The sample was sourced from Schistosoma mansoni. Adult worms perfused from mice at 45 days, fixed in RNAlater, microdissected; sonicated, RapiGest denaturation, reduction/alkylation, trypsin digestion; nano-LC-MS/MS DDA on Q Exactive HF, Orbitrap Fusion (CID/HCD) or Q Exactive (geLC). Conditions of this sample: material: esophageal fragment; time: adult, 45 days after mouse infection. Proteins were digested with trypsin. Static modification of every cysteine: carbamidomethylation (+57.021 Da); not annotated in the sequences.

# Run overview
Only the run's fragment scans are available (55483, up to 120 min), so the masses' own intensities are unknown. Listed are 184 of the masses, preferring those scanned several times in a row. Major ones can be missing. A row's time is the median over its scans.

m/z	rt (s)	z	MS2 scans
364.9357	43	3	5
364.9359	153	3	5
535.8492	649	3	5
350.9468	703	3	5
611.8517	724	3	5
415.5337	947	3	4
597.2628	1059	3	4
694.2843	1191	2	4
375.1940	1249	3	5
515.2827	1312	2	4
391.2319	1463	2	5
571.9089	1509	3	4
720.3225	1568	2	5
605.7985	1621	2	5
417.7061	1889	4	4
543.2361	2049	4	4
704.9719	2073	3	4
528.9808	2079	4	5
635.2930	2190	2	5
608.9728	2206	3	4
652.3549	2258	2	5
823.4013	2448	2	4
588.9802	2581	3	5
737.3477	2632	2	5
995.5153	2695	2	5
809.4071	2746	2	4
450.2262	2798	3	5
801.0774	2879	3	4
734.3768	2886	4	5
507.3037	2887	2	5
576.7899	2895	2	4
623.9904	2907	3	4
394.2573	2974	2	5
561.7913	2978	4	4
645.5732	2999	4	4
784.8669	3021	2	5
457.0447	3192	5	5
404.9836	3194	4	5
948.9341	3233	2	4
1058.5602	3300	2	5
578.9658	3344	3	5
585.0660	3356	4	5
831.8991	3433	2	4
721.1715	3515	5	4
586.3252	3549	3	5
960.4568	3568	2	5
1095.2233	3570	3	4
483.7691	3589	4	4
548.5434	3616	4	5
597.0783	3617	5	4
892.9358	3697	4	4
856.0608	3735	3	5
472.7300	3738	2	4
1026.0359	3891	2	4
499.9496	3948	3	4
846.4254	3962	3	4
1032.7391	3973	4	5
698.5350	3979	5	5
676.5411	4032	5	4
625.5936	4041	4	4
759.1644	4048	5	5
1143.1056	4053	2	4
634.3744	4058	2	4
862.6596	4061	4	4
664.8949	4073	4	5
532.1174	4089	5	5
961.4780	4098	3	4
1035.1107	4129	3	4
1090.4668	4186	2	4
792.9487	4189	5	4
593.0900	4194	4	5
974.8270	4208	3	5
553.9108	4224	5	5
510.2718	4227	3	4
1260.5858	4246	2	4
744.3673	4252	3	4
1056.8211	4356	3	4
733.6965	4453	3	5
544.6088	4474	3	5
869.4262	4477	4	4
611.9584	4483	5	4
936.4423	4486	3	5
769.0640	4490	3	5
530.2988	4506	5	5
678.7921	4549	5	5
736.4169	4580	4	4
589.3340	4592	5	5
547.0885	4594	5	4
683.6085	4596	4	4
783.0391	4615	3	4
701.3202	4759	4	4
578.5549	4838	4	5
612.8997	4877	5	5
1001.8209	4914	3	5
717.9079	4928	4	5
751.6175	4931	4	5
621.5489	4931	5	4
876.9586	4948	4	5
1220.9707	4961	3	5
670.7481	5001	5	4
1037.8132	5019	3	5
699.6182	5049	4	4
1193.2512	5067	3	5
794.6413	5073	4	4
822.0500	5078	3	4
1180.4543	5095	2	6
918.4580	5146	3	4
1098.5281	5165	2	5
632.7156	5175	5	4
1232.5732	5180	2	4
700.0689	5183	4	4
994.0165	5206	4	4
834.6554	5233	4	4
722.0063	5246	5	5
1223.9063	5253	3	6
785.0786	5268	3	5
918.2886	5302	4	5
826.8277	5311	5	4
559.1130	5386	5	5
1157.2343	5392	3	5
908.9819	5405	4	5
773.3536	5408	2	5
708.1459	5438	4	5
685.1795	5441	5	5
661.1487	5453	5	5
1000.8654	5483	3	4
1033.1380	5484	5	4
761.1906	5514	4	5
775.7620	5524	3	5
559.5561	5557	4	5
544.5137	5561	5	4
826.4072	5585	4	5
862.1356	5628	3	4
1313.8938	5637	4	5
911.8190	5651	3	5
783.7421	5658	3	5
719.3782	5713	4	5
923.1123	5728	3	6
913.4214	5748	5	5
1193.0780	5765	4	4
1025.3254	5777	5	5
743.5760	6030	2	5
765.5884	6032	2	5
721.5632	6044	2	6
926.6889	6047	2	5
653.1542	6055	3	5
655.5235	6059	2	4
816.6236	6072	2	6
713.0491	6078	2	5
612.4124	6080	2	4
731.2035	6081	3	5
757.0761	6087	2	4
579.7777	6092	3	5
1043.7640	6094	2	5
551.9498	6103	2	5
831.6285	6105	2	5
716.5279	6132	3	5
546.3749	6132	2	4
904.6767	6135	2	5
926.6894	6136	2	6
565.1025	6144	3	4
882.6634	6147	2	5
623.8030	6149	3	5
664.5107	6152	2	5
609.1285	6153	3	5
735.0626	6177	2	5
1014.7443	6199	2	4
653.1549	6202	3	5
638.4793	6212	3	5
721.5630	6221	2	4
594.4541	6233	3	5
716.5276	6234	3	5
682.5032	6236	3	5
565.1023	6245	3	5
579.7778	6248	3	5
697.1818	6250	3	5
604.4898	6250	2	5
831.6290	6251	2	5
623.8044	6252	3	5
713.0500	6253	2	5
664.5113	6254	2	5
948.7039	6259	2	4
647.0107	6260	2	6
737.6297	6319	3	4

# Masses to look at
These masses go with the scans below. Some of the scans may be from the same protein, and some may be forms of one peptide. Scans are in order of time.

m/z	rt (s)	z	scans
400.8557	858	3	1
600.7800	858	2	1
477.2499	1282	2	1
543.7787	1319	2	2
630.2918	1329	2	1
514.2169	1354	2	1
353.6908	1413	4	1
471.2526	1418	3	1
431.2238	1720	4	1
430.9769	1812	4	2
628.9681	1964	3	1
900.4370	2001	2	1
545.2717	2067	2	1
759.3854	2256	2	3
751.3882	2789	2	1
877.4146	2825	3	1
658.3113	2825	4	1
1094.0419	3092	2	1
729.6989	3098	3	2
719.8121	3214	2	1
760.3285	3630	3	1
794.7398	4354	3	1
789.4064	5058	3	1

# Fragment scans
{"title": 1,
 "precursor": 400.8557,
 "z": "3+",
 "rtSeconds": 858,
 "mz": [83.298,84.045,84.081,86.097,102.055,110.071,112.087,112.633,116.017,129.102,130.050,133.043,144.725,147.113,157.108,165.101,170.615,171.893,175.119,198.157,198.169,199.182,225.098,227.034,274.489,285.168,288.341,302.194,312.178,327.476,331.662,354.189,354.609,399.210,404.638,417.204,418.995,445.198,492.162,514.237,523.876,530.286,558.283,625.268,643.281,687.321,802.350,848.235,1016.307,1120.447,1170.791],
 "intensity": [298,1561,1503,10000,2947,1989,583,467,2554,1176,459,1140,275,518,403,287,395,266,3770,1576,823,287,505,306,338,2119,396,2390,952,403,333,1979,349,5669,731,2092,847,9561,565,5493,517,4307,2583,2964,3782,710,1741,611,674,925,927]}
Marked peaks: 84.045: immonium E-18; 86.097: immonium L/I; 102.055: immonium E; 110.071: immonium H; 112.087: immonium R-17; 133.043: immonium C(cam); 157.108: y_1-18; 175.119: y_1; 225.098: internal SH; 285.168: b_2; 312.178: y_2; 399.210: y_3; 417.204: a_3; 445.198: b_3; 514.237: y_4; 530.286: a_4; 558.283: b_4; 625.268: y_5-18; 643.281: y_5; 687.321: b_5; 802.350: b_6
Proposed peptide: RQCLEDSHR
P(correct): 99%

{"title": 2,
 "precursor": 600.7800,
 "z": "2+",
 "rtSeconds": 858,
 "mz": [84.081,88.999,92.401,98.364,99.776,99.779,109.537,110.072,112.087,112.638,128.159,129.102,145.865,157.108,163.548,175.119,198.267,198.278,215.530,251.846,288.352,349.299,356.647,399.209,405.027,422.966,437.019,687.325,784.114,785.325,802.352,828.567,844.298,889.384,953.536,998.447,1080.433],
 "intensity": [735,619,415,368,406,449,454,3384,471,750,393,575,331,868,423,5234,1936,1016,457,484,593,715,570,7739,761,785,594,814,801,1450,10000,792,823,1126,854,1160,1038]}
Same neutral mass as scan 1, in a different charge state and at about the same time. The peaks in common include scan 1's b_5, b_6, y_1 and y_3.
Marked peaks: 110.072: immonium H; 112.087: immonium R-17; 157.108: y_1-18; 175.119: y_1; 399.209: y_3; 687.325: b_5; 785.325: b_6-17; 802.352: b_6; 889.384: b_7
Proposed peptide: RQCLEDSHR
P(correct): 99%

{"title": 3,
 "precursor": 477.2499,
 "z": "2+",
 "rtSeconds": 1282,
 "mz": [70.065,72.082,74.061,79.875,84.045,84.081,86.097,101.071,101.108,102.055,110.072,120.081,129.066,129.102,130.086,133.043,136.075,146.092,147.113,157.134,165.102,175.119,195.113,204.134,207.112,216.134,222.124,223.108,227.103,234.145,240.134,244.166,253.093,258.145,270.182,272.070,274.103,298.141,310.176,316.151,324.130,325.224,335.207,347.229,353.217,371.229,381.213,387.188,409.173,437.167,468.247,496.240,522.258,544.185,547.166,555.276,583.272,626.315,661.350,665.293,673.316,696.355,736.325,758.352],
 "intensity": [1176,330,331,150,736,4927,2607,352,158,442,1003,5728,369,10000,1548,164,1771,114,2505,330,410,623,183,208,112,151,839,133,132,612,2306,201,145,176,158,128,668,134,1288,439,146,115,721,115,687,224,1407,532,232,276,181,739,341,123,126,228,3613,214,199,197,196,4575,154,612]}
Marked peaks: 84.045: immonium E-18; 84.081: immonium K-17; 86.097: immonium L/I; 101.108: immonium K; 102.055: a_1; 129.102: y_1-18; 130.086: y_1-17; 136.075: immonium Y; 147.113: y_1; 240.134: b_2-18; 258.145: b_2; 274.103: internal SDA; 298.141: internal LSD-18; 310.176: y_2; 316.151: internal LSD; 353.217: b_3-18; 371.229: b_3; 381.213: y_3; 387.188: internal LSDA; 437.167: internal SDAY; 468.247: parent-18(2+); 496.240: y_4; 555.276: b_5-18; 583.272: y_5; 626.315: b_6-18; 696.355: y_6
Proposed peptide: EKLSDAYK
P(correct): 99%

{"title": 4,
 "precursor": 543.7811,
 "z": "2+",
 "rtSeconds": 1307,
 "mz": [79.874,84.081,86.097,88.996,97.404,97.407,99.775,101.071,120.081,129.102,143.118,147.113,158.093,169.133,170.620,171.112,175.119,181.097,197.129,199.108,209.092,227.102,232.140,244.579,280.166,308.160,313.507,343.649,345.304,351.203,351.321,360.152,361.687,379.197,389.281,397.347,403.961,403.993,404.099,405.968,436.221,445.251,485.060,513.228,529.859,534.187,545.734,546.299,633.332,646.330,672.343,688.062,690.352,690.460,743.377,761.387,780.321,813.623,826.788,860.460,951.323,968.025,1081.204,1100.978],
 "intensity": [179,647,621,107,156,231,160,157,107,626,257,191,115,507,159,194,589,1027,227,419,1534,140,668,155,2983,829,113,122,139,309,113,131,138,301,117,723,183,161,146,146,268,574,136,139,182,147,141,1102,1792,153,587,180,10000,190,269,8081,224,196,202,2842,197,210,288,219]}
Marked peaks: 143.118: internal VA-28; 158.093: y_1-17; 169.133: internal PV-28; 171.112: internal VA; 175.119: y_1; 197.129: internal PV; 199.108: a_2; 209.092: b_2-18; 227.102: b_2; 232.140: y_2; 308.160: b_3-18; 360.152: internal GSTN; 379.197: b_4-18; 436.221: b_5-18; 445.251: y_4; 546.299: y_5; 633.332: y_6; 672.343: y_7-18; 690.352: y_7; 743.377: y_8-18; 761.387: y_8; 860.460: y_9
Proposed peptide: EPVAGSTNVGR
P(correct): 99%

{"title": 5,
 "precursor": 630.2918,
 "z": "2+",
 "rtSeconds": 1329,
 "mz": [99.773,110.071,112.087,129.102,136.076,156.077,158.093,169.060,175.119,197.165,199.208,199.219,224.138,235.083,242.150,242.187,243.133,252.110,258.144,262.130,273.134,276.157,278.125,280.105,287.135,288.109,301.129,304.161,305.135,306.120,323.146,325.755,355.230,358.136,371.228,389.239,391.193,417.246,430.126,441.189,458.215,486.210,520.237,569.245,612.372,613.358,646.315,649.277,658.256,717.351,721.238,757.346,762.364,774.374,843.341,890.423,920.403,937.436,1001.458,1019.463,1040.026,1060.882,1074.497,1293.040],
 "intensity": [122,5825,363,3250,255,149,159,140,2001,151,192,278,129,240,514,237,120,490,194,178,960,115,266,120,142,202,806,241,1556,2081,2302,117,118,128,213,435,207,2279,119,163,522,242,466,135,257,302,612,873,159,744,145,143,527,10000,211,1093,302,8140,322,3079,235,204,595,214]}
Marked peaks: 110.071: immonium H; 112.087: immonium R-17; 136.076: immonium Y; 158.093: a_2; 169.060: b_2-17; 175.119: y_1; 243.133: internal IE; 252.110: internal NH; 273.134: internal HY-28; 287.135: y_2-17; 301.129: internal HY; 304.161: y_2; 305.135: b_3-18; 306.120: b_3-17; 323.146: b_3; 358.136: internal GAND; 417.246: y_3; 458.215: a_4; 486.210: b_4; 646.315: y_5; 717.351: y_6; 757.346: y_7-17; 774.374: y_7; 843.341: b_8; 920.403: y_8-17; 937.436: y_8; 1074.497: y_9
Proposed peptide: ANHYGANDIER
P(correct): 99%
Another precursor seems to contribute: LKEQLEESER (2+, m/z 630.83): 242.187: b_2; 371.228: b_3; 391.193: y_3; 520.237: y_4; 612.372: b_5; 649.277: y_5; 762.364: y_6; 890.423: y_7; 1019.463: y_8

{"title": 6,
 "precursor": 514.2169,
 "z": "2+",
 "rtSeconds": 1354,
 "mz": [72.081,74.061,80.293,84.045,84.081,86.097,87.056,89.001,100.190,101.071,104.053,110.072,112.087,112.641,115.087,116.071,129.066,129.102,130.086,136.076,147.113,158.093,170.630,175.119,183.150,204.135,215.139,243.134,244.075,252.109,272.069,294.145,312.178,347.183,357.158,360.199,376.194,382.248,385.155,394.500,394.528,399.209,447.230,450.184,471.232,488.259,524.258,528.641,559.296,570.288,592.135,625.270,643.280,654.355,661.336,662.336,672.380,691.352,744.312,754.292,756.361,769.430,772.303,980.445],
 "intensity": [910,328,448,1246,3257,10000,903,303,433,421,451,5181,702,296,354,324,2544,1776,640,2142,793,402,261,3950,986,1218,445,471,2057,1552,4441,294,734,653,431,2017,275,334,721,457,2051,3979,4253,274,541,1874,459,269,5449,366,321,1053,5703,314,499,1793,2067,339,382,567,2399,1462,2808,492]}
Against scan 1, this peptide measures about 173.13 Da lighter. Shared peaks include scan 1's y_1, y_2, y_3 and y_5. Moved by the same mass: that scan's b_3 to 272.069 (b_2 here), b_4 to 385.155 (b_3 here).
Marked peaks: 84.045: a_1; 86.097: immonium L/I; 101.071: immonium Q; 110.072: immonium H; 112.087: immonium R-17; 158.093: y_1-17; 175.119: y_1; 215.139: internal LE-28; 243.134: internal LE; 244.075: a_2; 272.069: b_2; 312.178: y_2; 357.158: a_3; 385.155: b_3; 399.209: y_3; 450.184: y_7-17(2+); 625.270: y_5-18; 643.280: y_5; 756.361: y_6
Proposed peptide: [-17.0265]-QCLEDSHR
P(correct): 99%

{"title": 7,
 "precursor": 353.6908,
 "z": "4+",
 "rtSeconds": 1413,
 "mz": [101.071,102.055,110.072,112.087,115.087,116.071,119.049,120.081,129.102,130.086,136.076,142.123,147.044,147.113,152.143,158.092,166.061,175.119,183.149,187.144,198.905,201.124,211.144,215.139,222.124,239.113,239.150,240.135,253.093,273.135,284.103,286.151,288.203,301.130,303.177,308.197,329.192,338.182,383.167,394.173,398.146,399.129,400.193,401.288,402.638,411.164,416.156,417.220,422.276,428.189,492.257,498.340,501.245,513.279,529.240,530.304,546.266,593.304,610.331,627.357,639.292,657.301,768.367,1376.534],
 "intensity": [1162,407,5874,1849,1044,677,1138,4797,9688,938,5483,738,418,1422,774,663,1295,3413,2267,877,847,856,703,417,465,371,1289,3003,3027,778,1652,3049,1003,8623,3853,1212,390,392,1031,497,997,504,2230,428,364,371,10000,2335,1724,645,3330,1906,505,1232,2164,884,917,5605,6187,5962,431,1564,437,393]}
Marked peaks: 101.071: immonium Q; 110.072: immonium H; 112.087: immonium R-17; 136.076: immonium Y; 158.092: y_1-17; 175.119: y_1; 183.149: internal PL-28; 211.144: internal PL; 253.093: internal HD; 273.135: a_2; 286.151: y_2-17; 301.130: b_2; 303.177: y_2; 398.146: b_3-18; 400.193: y_3-17; 416.156: b_3; 417.220: y_3; 501.245: a_4; 513.279: y_4-17; 529.240: b_4; 530.304: y_4; 610.331: y_5-17; 627.357: y_5; 639.292: b_5-18; 657.301: b_5; 768.367: b_6-17
Proposed peptide: YHDLQKPLNQR
P(correct): 99%

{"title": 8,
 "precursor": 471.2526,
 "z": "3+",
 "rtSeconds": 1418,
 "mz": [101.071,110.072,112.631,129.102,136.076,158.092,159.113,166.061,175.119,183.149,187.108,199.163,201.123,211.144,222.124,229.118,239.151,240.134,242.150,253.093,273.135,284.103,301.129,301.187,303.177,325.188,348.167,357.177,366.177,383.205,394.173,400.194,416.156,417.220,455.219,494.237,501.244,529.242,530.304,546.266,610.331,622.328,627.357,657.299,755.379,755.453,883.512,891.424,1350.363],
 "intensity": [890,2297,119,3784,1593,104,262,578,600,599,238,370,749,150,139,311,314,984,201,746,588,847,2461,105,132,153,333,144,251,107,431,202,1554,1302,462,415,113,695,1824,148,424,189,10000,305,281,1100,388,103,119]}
Same neutral mass as scan 7, in a different charge state and at about the same time. Shared peaks include scan 7's b_3, b_4, b_5, y_1, y_2, y_3, y_4 and y_5.
Marked peaks: 101.071: immonium Q; 110.072: immonium H; 136.076: immonium Y; 158.092: y_1-17; 175.119: y_1; 183.149: internal PL-28; 201.123: internal DL-28; 211.144: internal PL; 229.118: internal DL; 242.150: internal LQ; 253.093: internal HD; 273.135: a_2; 301.129: b_2; 303.177: y_2; 325.188: internal PLN; 357.177: internal DLQ; 366.177: internal HDL; 400.194: y_3-17; 416.156: b_3; 417.220: y_3; 494.237: internal HDLQ; 501.244: a_4; 529.242: b_4; 530.304: y_4; 610.331: y_5-17; 627.357: y_5; 657.299: b_5; 755.453: y_6; 883.512: y_7
Proposed peptide: YHDLQKPLNQR
P(correct): 99%

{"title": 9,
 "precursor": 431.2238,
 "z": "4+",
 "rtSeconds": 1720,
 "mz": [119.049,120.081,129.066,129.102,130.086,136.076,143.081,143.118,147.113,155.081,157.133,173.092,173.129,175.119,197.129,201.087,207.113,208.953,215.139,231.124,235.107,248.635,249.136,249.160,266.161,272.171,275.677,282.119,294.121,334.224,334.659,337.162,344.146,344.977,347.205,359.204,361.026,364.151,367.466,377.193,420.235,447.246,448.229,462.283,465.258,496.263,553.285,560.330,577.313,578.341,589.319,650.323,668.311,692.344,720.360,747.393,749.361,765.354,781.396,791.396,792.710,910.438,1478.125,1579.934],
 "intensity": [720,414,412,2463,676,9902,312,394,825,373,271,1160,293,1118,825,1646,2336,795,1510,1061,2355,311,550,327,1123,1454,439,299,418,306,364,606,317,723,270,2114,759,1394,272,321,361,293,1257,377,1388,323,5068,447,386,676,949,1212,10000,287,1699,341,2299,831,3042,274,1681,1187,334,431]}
Marked peaks: 136.076: immonium Y; 173.092: internal AE-28; 175.119: y_1; 201.087: internal AE; 207.113: internal YA-28; 235.107: internal YA; 248.635: y_4(2+); 249.136: b_2-17; 266.161: b_2; 272.171: y_2; 282.119: internal GHS; 334.659: y_6(2+); 337.162: internal HQA; 359.204: y_3; 364.151: internal YAE; 377.193: b_3-17; 447.246: b_4-18; 448.229: b_4-17; 465.258: b_4; 496.263: y_4; 553.285: y_5; 560.330: b_5-18; 578.341: b_5; 668.311: y_6; 781.396: y_7; 910.438: y_8
Proposed peptide: KHQAIYAEIN[+0.9840]GHSPR
P(correct): 99%

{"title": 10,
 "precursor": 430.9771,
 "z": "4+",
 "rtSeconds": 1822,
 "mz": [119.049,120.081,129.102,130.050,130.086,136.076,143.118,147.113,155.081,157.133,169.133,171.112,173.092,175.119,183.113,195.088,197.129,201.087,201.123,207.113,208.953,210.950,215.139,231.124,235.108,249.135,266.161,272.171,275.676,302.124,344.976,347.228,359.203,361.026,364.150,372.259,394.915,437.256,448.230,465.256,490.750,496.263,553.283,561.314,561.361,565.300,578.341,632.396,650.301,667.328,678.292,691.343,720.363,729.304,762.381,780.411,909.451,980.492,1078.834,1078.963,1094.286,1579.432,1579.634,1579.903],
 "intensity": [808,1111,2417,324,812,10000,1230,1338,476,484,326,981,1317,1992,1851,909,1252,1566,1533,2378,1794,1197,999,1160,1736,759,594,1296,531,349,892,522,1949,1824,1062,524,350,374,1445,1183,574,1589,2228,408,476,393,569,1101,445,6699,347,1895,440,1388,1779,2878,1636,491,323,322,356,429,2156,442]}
Against scan 9, this peptide measures about 0.99 Da lighter. Recurring here: that scan's b_2, b_4, b_5, y_1, y_2, y_3, y_4 and y_5. Moved by the same mass: that scan's y_6 to 667.328, y_7 to 780.411, y_8 to 909.451.
Marked peaks: 136.076: immonium Y; 173.092: internal AE-28; 175.119: y_1; 195.088: internal GH; 201.087: internal AE; 207.113: internal YA-28; 235.108: internal YA; 249.135: b_2-17; 266.161: b_2; 272.171: y_2; 359.203: y_3; 364.150: internal YAE; 448.230: b_4-17; 465.256: b_4; 490.750: y_9(2+); 496.263: y_4; 553.283: y_5; 561.314: b_5-17; 578.341: b_5; 650.301: y_6-17; 667.328: y_6; 780.411: y_7; 909.451: y_8; 980.492: y_9
Proposed peptide: KHQAIYAEINGHSPR
P(correct): 99%

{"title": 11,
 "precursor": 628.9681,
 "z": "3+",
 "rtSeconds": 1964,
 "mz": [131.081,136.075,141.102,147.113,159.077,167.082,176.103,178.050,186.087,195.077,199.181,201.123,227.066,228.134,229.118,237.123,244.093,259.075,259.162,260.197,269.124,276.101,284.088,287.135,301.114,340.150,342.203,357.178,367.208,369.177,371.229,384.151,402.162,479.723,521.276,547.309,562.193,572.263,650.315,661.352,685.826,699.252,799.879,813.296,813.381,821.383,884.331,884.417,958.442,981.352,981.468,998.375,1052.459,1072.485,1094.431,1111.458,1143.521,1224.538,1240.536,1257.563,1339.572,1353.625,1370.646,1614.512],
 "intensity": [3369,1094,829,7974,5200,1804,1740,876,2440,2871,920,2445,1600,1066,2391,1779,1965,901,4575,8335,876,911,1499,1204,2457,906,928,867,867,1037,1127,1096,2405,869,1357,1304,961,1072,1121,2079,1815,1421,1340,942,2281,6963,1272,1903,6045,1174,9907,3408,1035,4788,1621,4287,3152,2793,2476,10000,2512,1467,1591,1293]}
Marked peaks: 131.081: a_2; 147.113: y_1; 159.077: b_2; 186.087: internal GQ; 201.123: internal DL-28; 228.134: internal LN; 229.118: internal DL; 244.093: internal QD; 260.197: y_2; 269.124: b_3-18; 287.135: b_3; 301.114: internal GQD; 342.203: internal DLL; 357.178: internal QDL; 371.229: y_3-18; 384.151: b_4-18; 402.162: b_4; 479.723: y_8(2+); 547.309: y_5; 572.263: y_10(2+); 661.352: y_6; 685.826: y_12(2+); 799.879: y_14(2+); 821.383: y_7; 958.442: y_8; 1072.485: y_9; 1143.521: y_10; 1224.538: b_11; 1240.536: y_11-17; 1257.563: y_11; 1353.625: y_12-17; 1370.646: y_12
Proposed peptide: TGQDLLNANHCNSAEIK
P(correct): 99%

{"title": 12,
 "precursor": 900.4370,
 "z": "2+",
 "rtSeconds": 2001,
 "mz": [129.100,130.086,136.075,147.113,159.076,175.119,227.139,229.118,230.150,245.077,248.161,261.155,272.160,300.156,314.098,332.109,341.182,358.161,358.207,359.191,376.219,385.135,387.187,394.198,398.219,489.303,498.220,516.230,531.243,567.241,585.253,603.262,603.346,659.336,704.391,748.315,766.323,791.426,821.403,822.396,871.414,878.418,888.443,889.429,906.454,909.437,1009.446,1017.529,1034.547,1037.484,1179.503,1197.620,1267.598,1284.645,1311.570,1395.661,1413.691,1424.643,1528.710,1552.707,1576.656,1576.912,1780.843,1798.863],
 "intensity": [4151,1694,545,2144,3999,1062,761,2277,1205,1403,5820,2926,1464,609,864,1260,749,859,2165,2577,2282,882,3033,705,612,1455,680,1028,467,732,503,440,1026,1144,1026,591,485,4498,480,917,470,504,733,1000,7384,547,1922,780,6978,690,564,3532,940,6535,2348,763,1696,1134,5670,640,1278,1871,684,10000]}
Marked peaks: 130.086: y_1-17; 136.075: immonium Y; 147.113: y_1; 159.076: b_2; 229.118: internal LD; 230.150: y_2-18; 245.077: internal DE; 248.161: y_2; 272.160: b_3; 300.156: internal ALD; 314.098: internal DES-18; 332.109: internal DES; 358.161: internal LDE; 358.207: y_3-18; 359.191: y_3-17; 376.219: y_3; 387.187: b_4; 489.303: y_4; 498.220: b_5-18; 516.230: b_5; 585.253: b_6-18; 603.262: b_6; 603.346: y_5; 704.391: y_6; 748.315: b_7-18; 766.323: b_7; 791.426: y_7; 821.403: y_14(2+); 888.443: y_8-18; 889.429: y_8-17; 906.454: y_8; 1009.446: b_9; 1017.529: y_9-17; 1034.547: y_9; 1197.620: y_10; 1284.645: y_11; 1311.570: b_12; 1413.691: y_12; 1424.643: b_13; 1528.710: y_13; 1552.707: b_14
Proposed peptide: SALDESYKDSTNLQTK
P(correct): 99%

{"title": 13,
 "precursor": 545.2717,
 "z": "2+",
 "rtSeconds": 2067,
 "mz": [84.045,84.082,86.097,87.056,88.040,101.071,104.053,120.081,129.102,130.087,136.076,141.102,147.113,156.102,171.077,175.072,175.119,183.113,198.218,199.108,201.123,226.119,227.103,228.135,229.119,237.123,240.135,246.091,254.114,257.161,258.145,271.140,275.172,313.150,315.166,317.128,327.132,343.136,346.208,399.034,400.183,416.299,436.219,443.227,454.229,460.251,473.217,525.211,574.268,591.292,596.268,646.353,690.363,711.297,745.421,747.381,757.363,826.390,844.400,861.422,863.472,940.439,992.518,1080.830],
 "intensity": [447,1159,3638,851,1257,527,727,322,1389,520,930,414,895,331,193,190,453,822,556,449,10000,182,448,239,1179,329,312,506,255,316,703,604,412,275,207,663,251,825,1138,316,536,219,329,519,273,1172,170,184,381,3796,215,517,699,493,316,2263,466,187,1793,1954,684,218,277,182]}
Marked peaks: 84.045: immonium Q-17; 84.082: immonium K-17; 86.097: immonium L/I; 87.056: immonium N; 88.040: a_1; 101.071: immonium Q; 104.053: immonium M; 129.102: y_1-18; 130.087: y_1-17; 147.113: y_1; 201.123: a_2; 228.135: internal LN; 229.119: b_2; 246.091: internal MN; 257.161: y_2-18; 258.145: y_2-17; 271.140: internal NGV; 275.172: y_2; 315.166: a_3; 317.128: internal MNA; 346.208: y_3; 400.183: b_4; 443.227: y_4-17; 460.251: y_4; 574.268: y_5-17; 591.292: y_5; 690.363: y_6; 747.381: y_7; 844.400: y_8-17; 861.422: y_8
Proposed peptide: DLNGVMNAQK
P(correct): 99%

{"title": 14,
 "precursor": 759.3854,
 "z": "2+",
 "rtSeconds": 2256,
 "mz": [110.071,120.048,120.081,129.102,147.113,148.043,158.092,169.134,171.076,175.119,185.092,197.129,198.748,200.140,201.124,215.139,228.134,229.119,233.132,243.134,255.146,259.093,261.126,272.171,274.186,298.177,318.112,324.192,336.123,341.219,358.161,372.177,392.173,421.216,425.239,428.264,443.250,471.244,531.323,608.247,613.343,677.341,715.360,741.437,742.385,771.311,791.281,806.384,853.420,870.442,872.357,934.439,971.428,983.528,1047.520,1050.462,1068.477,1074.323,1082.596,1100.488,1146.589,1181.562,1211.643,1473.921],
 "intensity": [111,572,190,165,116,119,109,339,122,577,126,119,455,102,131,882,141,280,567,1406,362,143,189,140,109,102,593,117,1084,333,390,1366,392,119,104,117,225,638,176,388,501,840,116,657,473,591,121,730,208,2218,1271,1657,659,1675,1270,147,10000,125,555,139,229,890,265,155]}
Marked peaks: 158.092: y_1-17; 175.119: y_1; 215.139: a_2; 243.134: b_2; 274.186: y_2; 341.219: internal VIQ; 358.161: internal EEV; 372.177: b_3; 421.216: y_3; 428.264: y_4-64; 443.250: a_4; 471.244: b_4; 613.343: y_6-64; 677.341: y_6; 742.385: y_7-64; 806.384: y_7; 870.442: y_8-64; 934.439: y_8; 983.528: y_9-64; 1047.520: y_9; 1082.596: y_10-64; 1146.589: y_10; 1211.643: y_11-64
Proposed peptide: IEEVIQEGQAM[+15.9949]VR
P(correct): 99%
Another precursor seems to contribute: STM[+15.9949]LPVTYSEGCR (2+, m/z 758.84): 336.123: b_3; 392.173: y_3; 608.247: y_5; 771.311: y_6; 872.357: y_7; 971.428: y_8; 1068.477: y_9; 1181.562: y_10

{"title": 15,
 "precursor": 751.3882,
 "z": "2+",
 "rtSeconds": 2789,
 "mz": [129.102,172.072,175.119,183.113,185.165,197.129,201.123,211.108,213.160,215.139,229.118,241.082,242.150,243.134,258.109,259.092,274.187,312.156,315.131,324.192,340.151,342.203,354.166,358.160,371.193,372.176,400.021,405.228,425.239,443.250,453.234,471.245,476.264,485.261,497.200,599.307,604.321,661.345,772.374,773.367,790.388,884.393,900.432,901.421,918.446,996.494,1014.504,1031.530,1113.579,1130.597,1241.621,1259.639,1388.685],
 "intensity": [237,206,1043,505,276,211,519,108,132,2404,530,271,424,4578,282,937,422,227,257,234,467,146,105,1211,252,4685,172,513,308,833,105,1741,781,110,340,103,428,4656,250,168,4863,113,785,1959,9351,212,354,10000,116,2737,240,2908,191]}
Compared with scan 14, the neutral mass is about 15.99 Da lighter. Recurring here: that scan's b_2, b_3, b_4, y_1 and y_2. Moved by the same mass: that scan's y_3 to 405.228, y_6 to 661.345, y_7 to 790.388, y_8 to 918.446, y_9 to 1031.530.
Marked peaks: 175.119: y_1; 185.165: internal VI-28; 201.123: internal EV-28; 211.108: internal EV-18; 213.160: internal VI; 215.139: a_2; 229.118: internal EV; 241.082: internal EE-18; 242.150: internal IQ; 243.134: b_2; 258.109: internal QE; 259.092: internal EE; 274.187: y_2; 315.131: internal QEG; 324.192: internal EVI-18; 340.151: internal EEV-18; 342.203: internal EVI; 354.166: b_3-18; 358.160: internal EEV; 371.193: internal IQE; 372.176: b_3; 405.228: y_3; 443.250: a_4; 453.234: b_4-18; 471.245: b_4; 476.264: y_4; 604.321: y_5; 661.345: y_6; 772.374: y_7-18; 773.367: y_7-17; 790.388: y_7; 900.432: y_8-18; 901.421: y_8-17; 918.446: y_8; 1014.504: y_9-17; 1031.530: y_9; 1113.579: y_10-17; 1130.597: y_10; 1241.621: y_11-18; 1259.639: y_11; 1388.685: y_12
Proposed peptide: IEEVIQEGQAMVR
P(correct): 99%

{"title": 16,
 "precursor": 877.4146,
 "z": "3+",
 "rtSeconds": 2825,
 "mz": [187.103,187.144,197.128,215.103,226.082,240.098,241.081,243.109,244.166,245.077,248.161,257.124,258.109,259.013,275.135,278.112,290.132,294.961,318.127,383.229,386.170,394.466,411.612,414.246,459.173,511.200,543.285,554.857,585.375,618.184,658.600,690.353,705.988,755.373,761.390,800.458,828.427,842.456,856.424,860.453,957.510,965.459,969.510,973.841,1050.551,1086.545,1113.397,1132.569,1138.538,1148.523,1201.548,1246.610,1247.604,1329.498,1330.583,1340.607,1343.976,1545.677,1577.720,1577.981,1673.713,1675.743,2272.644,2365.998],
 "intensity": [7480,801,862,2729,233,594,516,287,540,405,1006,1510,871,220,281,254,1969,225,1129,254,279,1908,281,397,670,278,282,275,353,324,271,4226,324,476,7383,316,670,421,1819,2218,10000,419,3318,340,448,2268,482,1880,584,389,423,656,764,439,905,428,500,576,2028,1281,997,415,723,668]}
Against scan 4, the neutral mass is about 1543.67 Da heavier. Shared peaks include scan 4's y_7, y_8 and y_9.
Marked peaks: 197.128: internal PV; 215.103: b_2; 245.077: internal ED; 414.246: internal REK; 459.173: b_4; 543.285: internal REKE; 690.353: y_7; 761.390: y_8; 842.456: y_9-18; 860.453: y_9; 957.510: y_10; 1086.545: y_11; 1673.713: b_13
Proposed peptide: DVEDEEDWIREKEPVAGSTNVGR
P(correct): 90%

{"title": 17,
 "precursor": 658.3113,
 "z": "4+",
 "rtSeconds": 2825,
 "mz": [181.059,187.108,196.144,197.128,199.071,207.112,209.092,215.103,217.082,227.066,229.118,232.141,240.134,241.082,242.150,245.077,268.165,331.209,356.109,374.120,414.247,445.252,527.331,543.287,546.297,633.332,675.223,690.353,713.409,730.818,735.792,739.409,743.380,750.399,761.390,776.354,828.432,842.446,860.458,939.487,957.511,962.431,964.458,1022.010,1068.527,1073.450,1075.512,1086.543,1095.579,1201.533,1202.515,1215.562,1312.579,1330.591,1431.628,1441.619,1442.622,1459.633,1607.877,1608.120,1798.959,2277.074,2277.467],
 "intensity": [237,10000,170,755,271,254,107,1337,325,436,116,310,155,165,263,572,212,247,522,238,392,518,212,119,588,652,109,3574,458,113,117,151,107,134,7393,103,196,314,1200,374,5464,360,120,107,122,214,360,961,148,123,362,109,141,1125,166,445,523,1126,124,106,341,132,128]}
The same neutral mass as scan 16, at another charge and at about the same time. The peaks in common include scan 16's b_2, y_7, y_8, y_9 and y_10.
Marked peaks: 187.108: a_2; 197.128: internal PV; 215.103: b_2; 217.082: internal ED-28; 227.066: internal ED-18; 229.118: internal VE; 232.141: y_2; 245.077: internal ED; 268.165: internal PVA; 331.209: y_3; 356.109: internal EDE-18; 374.120: internal EDE; 414.247: internal REK; 445.252: y_4; 527.331: internal IREK; 543.287: internal REKE; 546.297: y_5; 633.332: y_6; 690.353: y_7; 743.380: y_8-18; 750.399: y_14(2+); 761.390: y_8; 842.446: y_9-18; 860.458: y_9; 957.511: y_10; 962.431: b_16-17(2+); 1022.010: y_18(2+); 1798.959: y_16
Proposed peptide: DVEDEEDWIREKEPVAGSTNVGR
P(correct): 99%

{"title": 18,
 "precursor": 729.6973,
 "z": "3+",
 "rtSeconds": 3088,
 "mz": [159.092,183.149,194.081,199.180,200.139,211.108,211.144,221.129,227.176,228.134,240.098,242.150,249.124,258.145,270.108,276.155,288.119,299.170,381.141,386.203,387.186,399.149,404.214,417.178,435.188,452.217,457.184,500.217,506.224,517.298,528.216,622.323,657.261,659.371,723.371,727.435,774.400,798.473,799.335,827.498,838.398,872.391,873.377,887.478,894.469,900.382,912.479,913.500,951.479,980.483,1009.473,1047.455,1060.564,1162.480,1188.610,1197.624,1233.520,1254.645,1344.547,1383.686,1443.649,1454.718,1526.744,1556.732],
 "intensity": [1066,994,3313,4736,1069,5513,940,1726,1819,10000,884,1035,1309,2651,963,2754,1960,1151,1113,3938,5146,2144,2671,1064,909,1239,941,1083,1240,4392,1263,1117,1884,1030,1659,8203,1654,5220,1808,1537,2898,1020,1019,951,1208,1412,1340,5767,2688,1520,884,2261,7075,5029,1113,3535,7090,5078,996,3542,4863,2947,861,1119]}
Marked peaks: 183.149: internal PI-28; 199.180: internal II-28; 200.139: a_2; 211.108: b_2-17; 211.144: internal PI; 221.129: internal TF-28; 227.176: internal II; 228.134: b_2; 242.150: internal IQ; 249.124: internal TF; 258.145: y_2-18; 270.108: internal ADT-18; 276.155: y_2; 288.119: internal ADT; 299.170: b_3; 386.203: y_3-18; 387.186: y_3-17; 404.214: y_3; 435.188: internal ADTF; 457.184: internal GHFD; 517.298: y_4; 727.435: y_6; 798.473: y_7; 913.500: y_8; 980.483: y_18(2+); 1060.564: y_9; 1197.624: y_10; 1254.645: y_11; 1383.686: y_12; 1454.718: y_13
Proposed peptide: VQADTFAAEGHFDAPIIQEK
P(correct): 99%

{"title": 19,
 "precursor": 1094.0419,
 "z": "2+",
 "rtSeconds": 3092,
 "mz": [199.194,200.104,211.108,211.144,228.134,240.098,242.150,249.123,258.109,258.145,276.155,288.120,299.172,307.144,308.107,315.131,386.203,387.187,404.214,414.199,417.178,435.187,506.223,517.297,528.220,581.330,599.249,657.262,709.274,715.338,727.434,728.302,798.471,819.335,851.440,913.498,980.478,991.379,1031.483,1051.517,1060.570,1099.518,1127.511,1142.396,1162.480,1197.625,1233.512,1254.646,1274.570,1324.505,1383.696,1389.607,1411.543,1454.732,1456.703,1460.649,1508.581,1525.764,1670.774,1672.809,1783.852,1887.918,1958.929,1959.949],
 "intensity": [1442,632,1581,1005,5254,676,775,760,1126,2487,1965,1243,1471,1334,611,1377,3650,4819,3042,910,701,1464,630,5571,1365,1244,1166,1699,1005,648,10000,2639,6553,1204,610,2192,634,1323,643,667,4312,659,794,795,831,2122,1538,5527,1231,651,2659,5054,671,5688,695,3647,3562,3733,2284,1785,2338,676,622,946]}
Same neutral mass as scan 18, in a different charge state and at about the same time. The peaks in common include that scan's y_7, y_8, y_9, y_10, y_11, y_12, y_13 and y_18(2+).
Marked peaks: 200.104: internal QA; 211.108: b_2-17; 211.144: internal PI; 228.134: b_2; 240.098: internal QE-18; 242.150: internal IQ; 249.123: internal TF; 258.109: internal QE; 258.145: y_2-18; 276.155: y_2; 288.120: internal ADT; 299.172: b_3; 315.131: internal QAD; 386.203: y_3-18; 387.187: y_3-17; 404.214: y_3; 414.199: b_4; 435.187: internal ADTF; 517.297: y_4; 581.330: internal PIIQE; 715.338: b_7-18; 727.434: y_6; 798.471: y_7; 913.498: y_8; 980.478: y_18(2+); 1060.570: y_9; 1099.518: a_11; 1127.511: b_11; 1197.625: y_10; 1254.646: y_11; 1274.570: b_12; 1383.696: y_12; 1389.607: b_13; 1454.732: y_13; 1460.649: b_14; 1525.764: y_14; 1670.774: b_16; 1783.852: b_17; 1959.949: y_18
Proposed peptide: VQADTFAAEGHFDAPIIQEK
P(correct): 99%

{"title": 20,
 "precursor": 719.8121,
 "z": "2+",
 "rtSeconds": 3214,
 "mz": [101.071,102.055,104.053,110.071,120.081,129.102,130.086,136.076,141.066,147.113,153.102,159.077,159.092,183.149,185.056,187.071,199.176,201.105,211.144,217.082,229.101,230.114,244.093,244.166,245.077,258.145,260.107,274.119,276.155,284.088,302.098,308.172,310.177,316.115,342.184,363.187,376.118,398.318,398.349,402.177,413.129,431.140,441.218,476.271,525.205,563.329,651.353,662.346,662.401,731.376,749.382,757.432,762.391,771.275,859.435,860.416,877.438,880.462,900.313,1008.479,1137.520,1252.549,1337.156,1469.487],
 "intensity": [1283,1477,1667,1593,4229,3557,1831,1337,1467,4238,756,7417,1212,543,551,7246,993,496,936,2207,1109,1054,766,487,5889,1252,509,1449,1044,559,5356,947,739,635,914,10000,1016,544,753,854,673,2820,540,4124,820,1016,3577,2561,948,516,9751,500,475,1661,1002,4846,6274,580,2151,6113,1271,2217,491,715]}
Marked peaks: 101.071: immonium Q; 102.055: immonium E; 104.053: immonium M; 129.102: y_1-18; 130.086: y_1-17; 147.113: y_1; 159.077: a_2; 159.092: immonium W; 187.071: b_2; 217.082: internal SE; 245.077: internal DE; 258.145: y_2-18; 260.107: internal MQ; 274.119: internal SW; 276.155: y_2; 284.088: b_3-18; 302.098: b_3; 316.115: internal ADE; 363.187: y_3; 376.118: internal DEM; 402.177: internal QSW; 413.129: b_4-18; 431.140: b_4; 476.271: y_4; 662.346: y_5; 731.376: y_6-18; 749.382: y_6; 859.435: y_7-18; 860.416: y_7-17; 877.438: y_7; 1008.479: y_8; 1137.520: y_9; 1252.549: y_10
Proposed peptide: DADEMQSWISEK
P(correct): 99%
Another precursor seems to contribute: SGHNEMDEPMFTQPLMYK (3+, m/z 718.98): 310.177: y_2; 441.218: y_3; 525.205: b_5; 651.353: y_5; 771.275: b_7; 880.462: y_7; 900.313: b_8

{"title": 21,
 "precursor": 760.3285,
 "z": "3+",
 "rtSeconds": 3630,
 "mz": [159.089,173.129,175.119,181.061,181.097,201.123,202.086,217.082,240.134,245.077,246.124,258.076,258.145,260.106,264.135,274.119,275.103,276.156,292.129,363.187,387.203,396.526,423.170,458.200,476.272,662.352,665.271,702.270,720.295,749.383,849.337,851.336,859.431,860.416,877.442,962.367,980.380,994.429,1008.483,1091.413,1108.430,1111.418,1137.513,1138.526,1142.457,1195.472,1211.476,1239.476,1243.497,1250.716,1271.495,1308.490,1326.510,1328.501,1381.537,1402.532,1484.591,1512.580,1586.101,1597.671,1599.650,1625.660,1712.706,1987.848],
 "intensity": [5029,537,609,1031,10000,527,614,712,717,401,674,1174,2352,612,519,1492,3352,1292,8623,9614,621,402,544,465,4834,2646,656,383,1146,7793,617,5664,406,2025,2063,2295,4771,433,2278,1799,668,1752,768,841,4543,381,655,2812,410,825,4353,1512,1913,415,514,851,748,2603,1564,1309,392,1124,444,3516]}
Compared with scan 20, this peptide measures about 840.35 Da heavier. Recurring here: that scan's y_2, y_3, y_4, y_5, y_6, y_7 and y_8. Shifted by that mass: that scan's b_3 to 1142.457 (b_9 here), b_4 to 1271.495 (b_10 here).
Marked peaks: 173.129: internal IS-28; 201.123: internal IS; 217.082: internal SE; 245.077: internal DE; 258.145: y_2-18; 260.106: internal QM; 264.135: a_2; 274.119: b_2-18; 275.103: b_2-17; 276.156: y_2; 292.129: b_2; 363.187: y_3; 387.203: internal SWI; 423.170: b_3; 458.200: internal DRDA; 476.272: y_4; 662.352: y_5; 749.383: y_6; 859.431: y_7-18; 860.416: y_7-17; 877.442: y_7; 994.429: y_16(2+); 1008.483: y_8; 1142.457: b_9; 1243.497: a_10; 1271.495: b_10; 1402.532: b_11; 1512.580: b_12-18; 1987.848: y_16
Proposed peptide: YQMFDRDADEMQSWISEK
P(correct): 99%

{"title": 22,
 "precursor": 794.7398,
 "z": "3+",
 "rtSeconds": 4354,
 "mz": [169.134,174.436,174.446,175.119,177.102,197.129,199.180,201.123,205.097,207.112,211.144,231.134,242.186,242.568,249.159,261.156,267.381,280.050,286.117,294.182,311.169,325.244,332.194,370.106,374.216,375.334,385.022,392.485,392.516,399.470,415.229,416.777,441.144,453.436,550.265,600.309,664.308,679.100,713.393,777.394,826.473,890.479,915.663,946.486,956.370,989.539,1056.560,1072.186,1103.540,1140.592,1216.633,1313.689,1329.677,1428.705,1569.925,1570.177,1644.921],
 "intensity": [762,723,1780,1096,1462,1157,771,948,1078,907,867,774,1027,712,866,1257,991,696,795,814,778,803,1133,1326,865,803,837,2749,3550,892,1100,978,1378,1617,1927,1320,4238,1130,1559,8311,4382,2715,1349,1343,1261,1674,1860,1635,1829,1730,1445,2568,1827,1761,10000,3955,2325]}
Marked peaks: 169.134: b_3-18(2+); 242.186: b_2; 261.156: y_2; 332.194: y_3; 415.229: y_4-64; 550.265: y_5; 600.309: y_6-64; 664.308: y_6; 713.393: y_7-64; 777.394: y_7; 826.473: b_7; 890.479: y_8; 989.539: y_9-64; 1056.560: b_9; 1140.592: y_10; 1329.677: b_11
Proposed peptide: LKIDQLDETWSYLINAM[+15.9949]ANK
P(correct): 99%

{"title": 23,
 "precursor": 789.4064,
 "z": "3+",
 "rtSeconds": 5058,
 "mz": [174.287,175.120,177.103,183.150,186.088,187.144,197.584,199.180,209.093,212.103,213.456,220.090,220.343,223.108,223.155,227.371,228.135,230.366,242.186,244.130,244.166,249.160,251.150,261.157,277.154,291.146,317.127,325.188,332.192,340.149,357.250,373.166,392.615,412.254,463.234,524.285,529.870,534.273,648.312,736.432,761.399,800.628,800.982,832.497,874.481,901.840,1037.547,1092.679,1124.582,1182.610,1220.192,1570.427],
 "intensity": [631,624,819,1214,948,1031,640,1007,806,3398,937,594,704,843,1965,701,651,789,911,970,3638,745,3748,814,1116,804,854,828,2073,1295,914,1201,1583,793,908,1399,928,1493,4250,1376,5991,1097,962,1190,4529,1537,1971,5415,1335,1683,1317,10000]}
Relative to scan 22, this peptide measures about 16.00 Da lighter. Recurring here: scan 22's b_2, y_2 and y_3. Moved by the same mass: scan 22's y_5 to 534.273, y_6 to 648.312, y_7 to 761.399, y_8 to 874.481, y_10 to 1124.582.
Marked peaks: 242.186: b_2; 244.130: y_2-17; 261.157: y_2; 317.127: internal NAM; 332.192: y_3; 412.254: internal LINA; 463.234: y_4; 534.273: y_5; 648.312: y_6; 761.399: y_7; 874.481: y_8; 1037.547: y_9; 1124.582: y_10
Proposed peptide: LKIDQLDETWSYLINAMANK
P(correct): 99%

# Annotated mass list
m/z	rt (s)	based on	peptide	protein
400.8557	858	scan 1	RQCLEDSHR	Spectrin alpha chain (A0A5K4F8H0)
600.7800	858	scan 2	RQCLEDSHR	Spectrin alpha chain (A0A5K4F8H0)
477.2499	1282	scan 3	EKLSDAYK	Spectrin alpha chain (A0A5K4F8H0)
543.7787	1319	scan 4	EPVAGSTNVGR	Spectrin alpha chain (A0A5K4F8H0)
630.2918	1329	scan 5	ANHYGANDIER	Spectrin alpha chain (A0A5K4F8H0)
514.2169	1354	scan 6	[-17.0265]-QCLEDSHR	Spectrin alpha chain (A0A5K4F8H0)
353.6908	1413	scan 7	YHDLQKPLNQR	Spectrin alpha chain (A0A5K4F8H0)
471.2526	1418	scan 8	YHDLQKPLNQR	Spectrin alpha chain (A0A5K4F8H0)
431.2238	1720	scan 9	KHQAIYAEIN[+0.9840]GHSPR	Spectrin alpha chain (A0A5K4F8H0)
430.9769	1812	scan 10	KHQAIYAEINGHSPR	Spectrin alpha chain (A0A5K4F8H0)
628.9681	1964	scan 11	TGQDLLNANHCNSAEIK	Spectrin alpha chain (A0A5K4F8H0)
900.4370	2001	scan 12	SALDESYKDSTNLQTK	Spectrin alpha chain (A0A5K4F8H0)
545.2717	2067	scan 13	DLNGVMNAQK	Spectrin alpha chain (A0A5K4F8H0)
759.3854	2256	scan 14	IEEVIQEGQAM[+15.9949]VR	Spectrin alpha chain (A0A5K4F8H0)
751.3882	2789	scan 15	IEEVIQEGQAMVR	Spectrin alpha chain (A0A5K4F8H0)
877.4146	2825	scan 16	DVEDEEDWIREKEPVAGSTNVGR	Spectrin alpha chain (A0A5K4F8H0)
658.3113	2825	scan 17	DVEDEEDWIREKEPVAGSTNVGR	Spectrin alpha chain (A0A5K4F8H0)
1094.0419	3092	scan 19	VQADTFAAEGHFDAPIIQEK	Spectrin alpha chain (A0A5K4F8H0)
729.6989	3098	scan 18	VQADTFAAEGHFDAPIIQEK	Spectrin alpha chain (A0A5K4F8H0)
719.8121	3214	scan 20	DADEMQSWISEK	Spectrin alpha chain (A0A5K4F8H0)
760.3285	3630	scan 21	YQMFDRDADEMQSWISEK	Spectrin alpha chain (A0A5K4F8H0)
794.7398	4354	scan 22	LKIDQLDETWSYLINAM[+15.9949]ANK	Spectrin alpha chain (A0A5K4F8H0)
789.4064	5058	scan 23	LKIDQLDETWSYLINAMANK	Spectrin alpha chain (A0A5K4F8H0)

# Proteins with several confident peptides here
- Scans 1, 2, 3, 4, 5, 6, 7, 8, 9, 10, 11, 12, 13, 14, 15, 16, 17, 18, 19, 20, 21, 22 and 23: 16 peptides of Spectrin alpha chain (A0A5K4F8H0). These scans cover residues 568-594, 597-612, 636-672, 711-720, 741-760, 768-778, 780-787, 794-816 and 827-865 of its 2413 residues.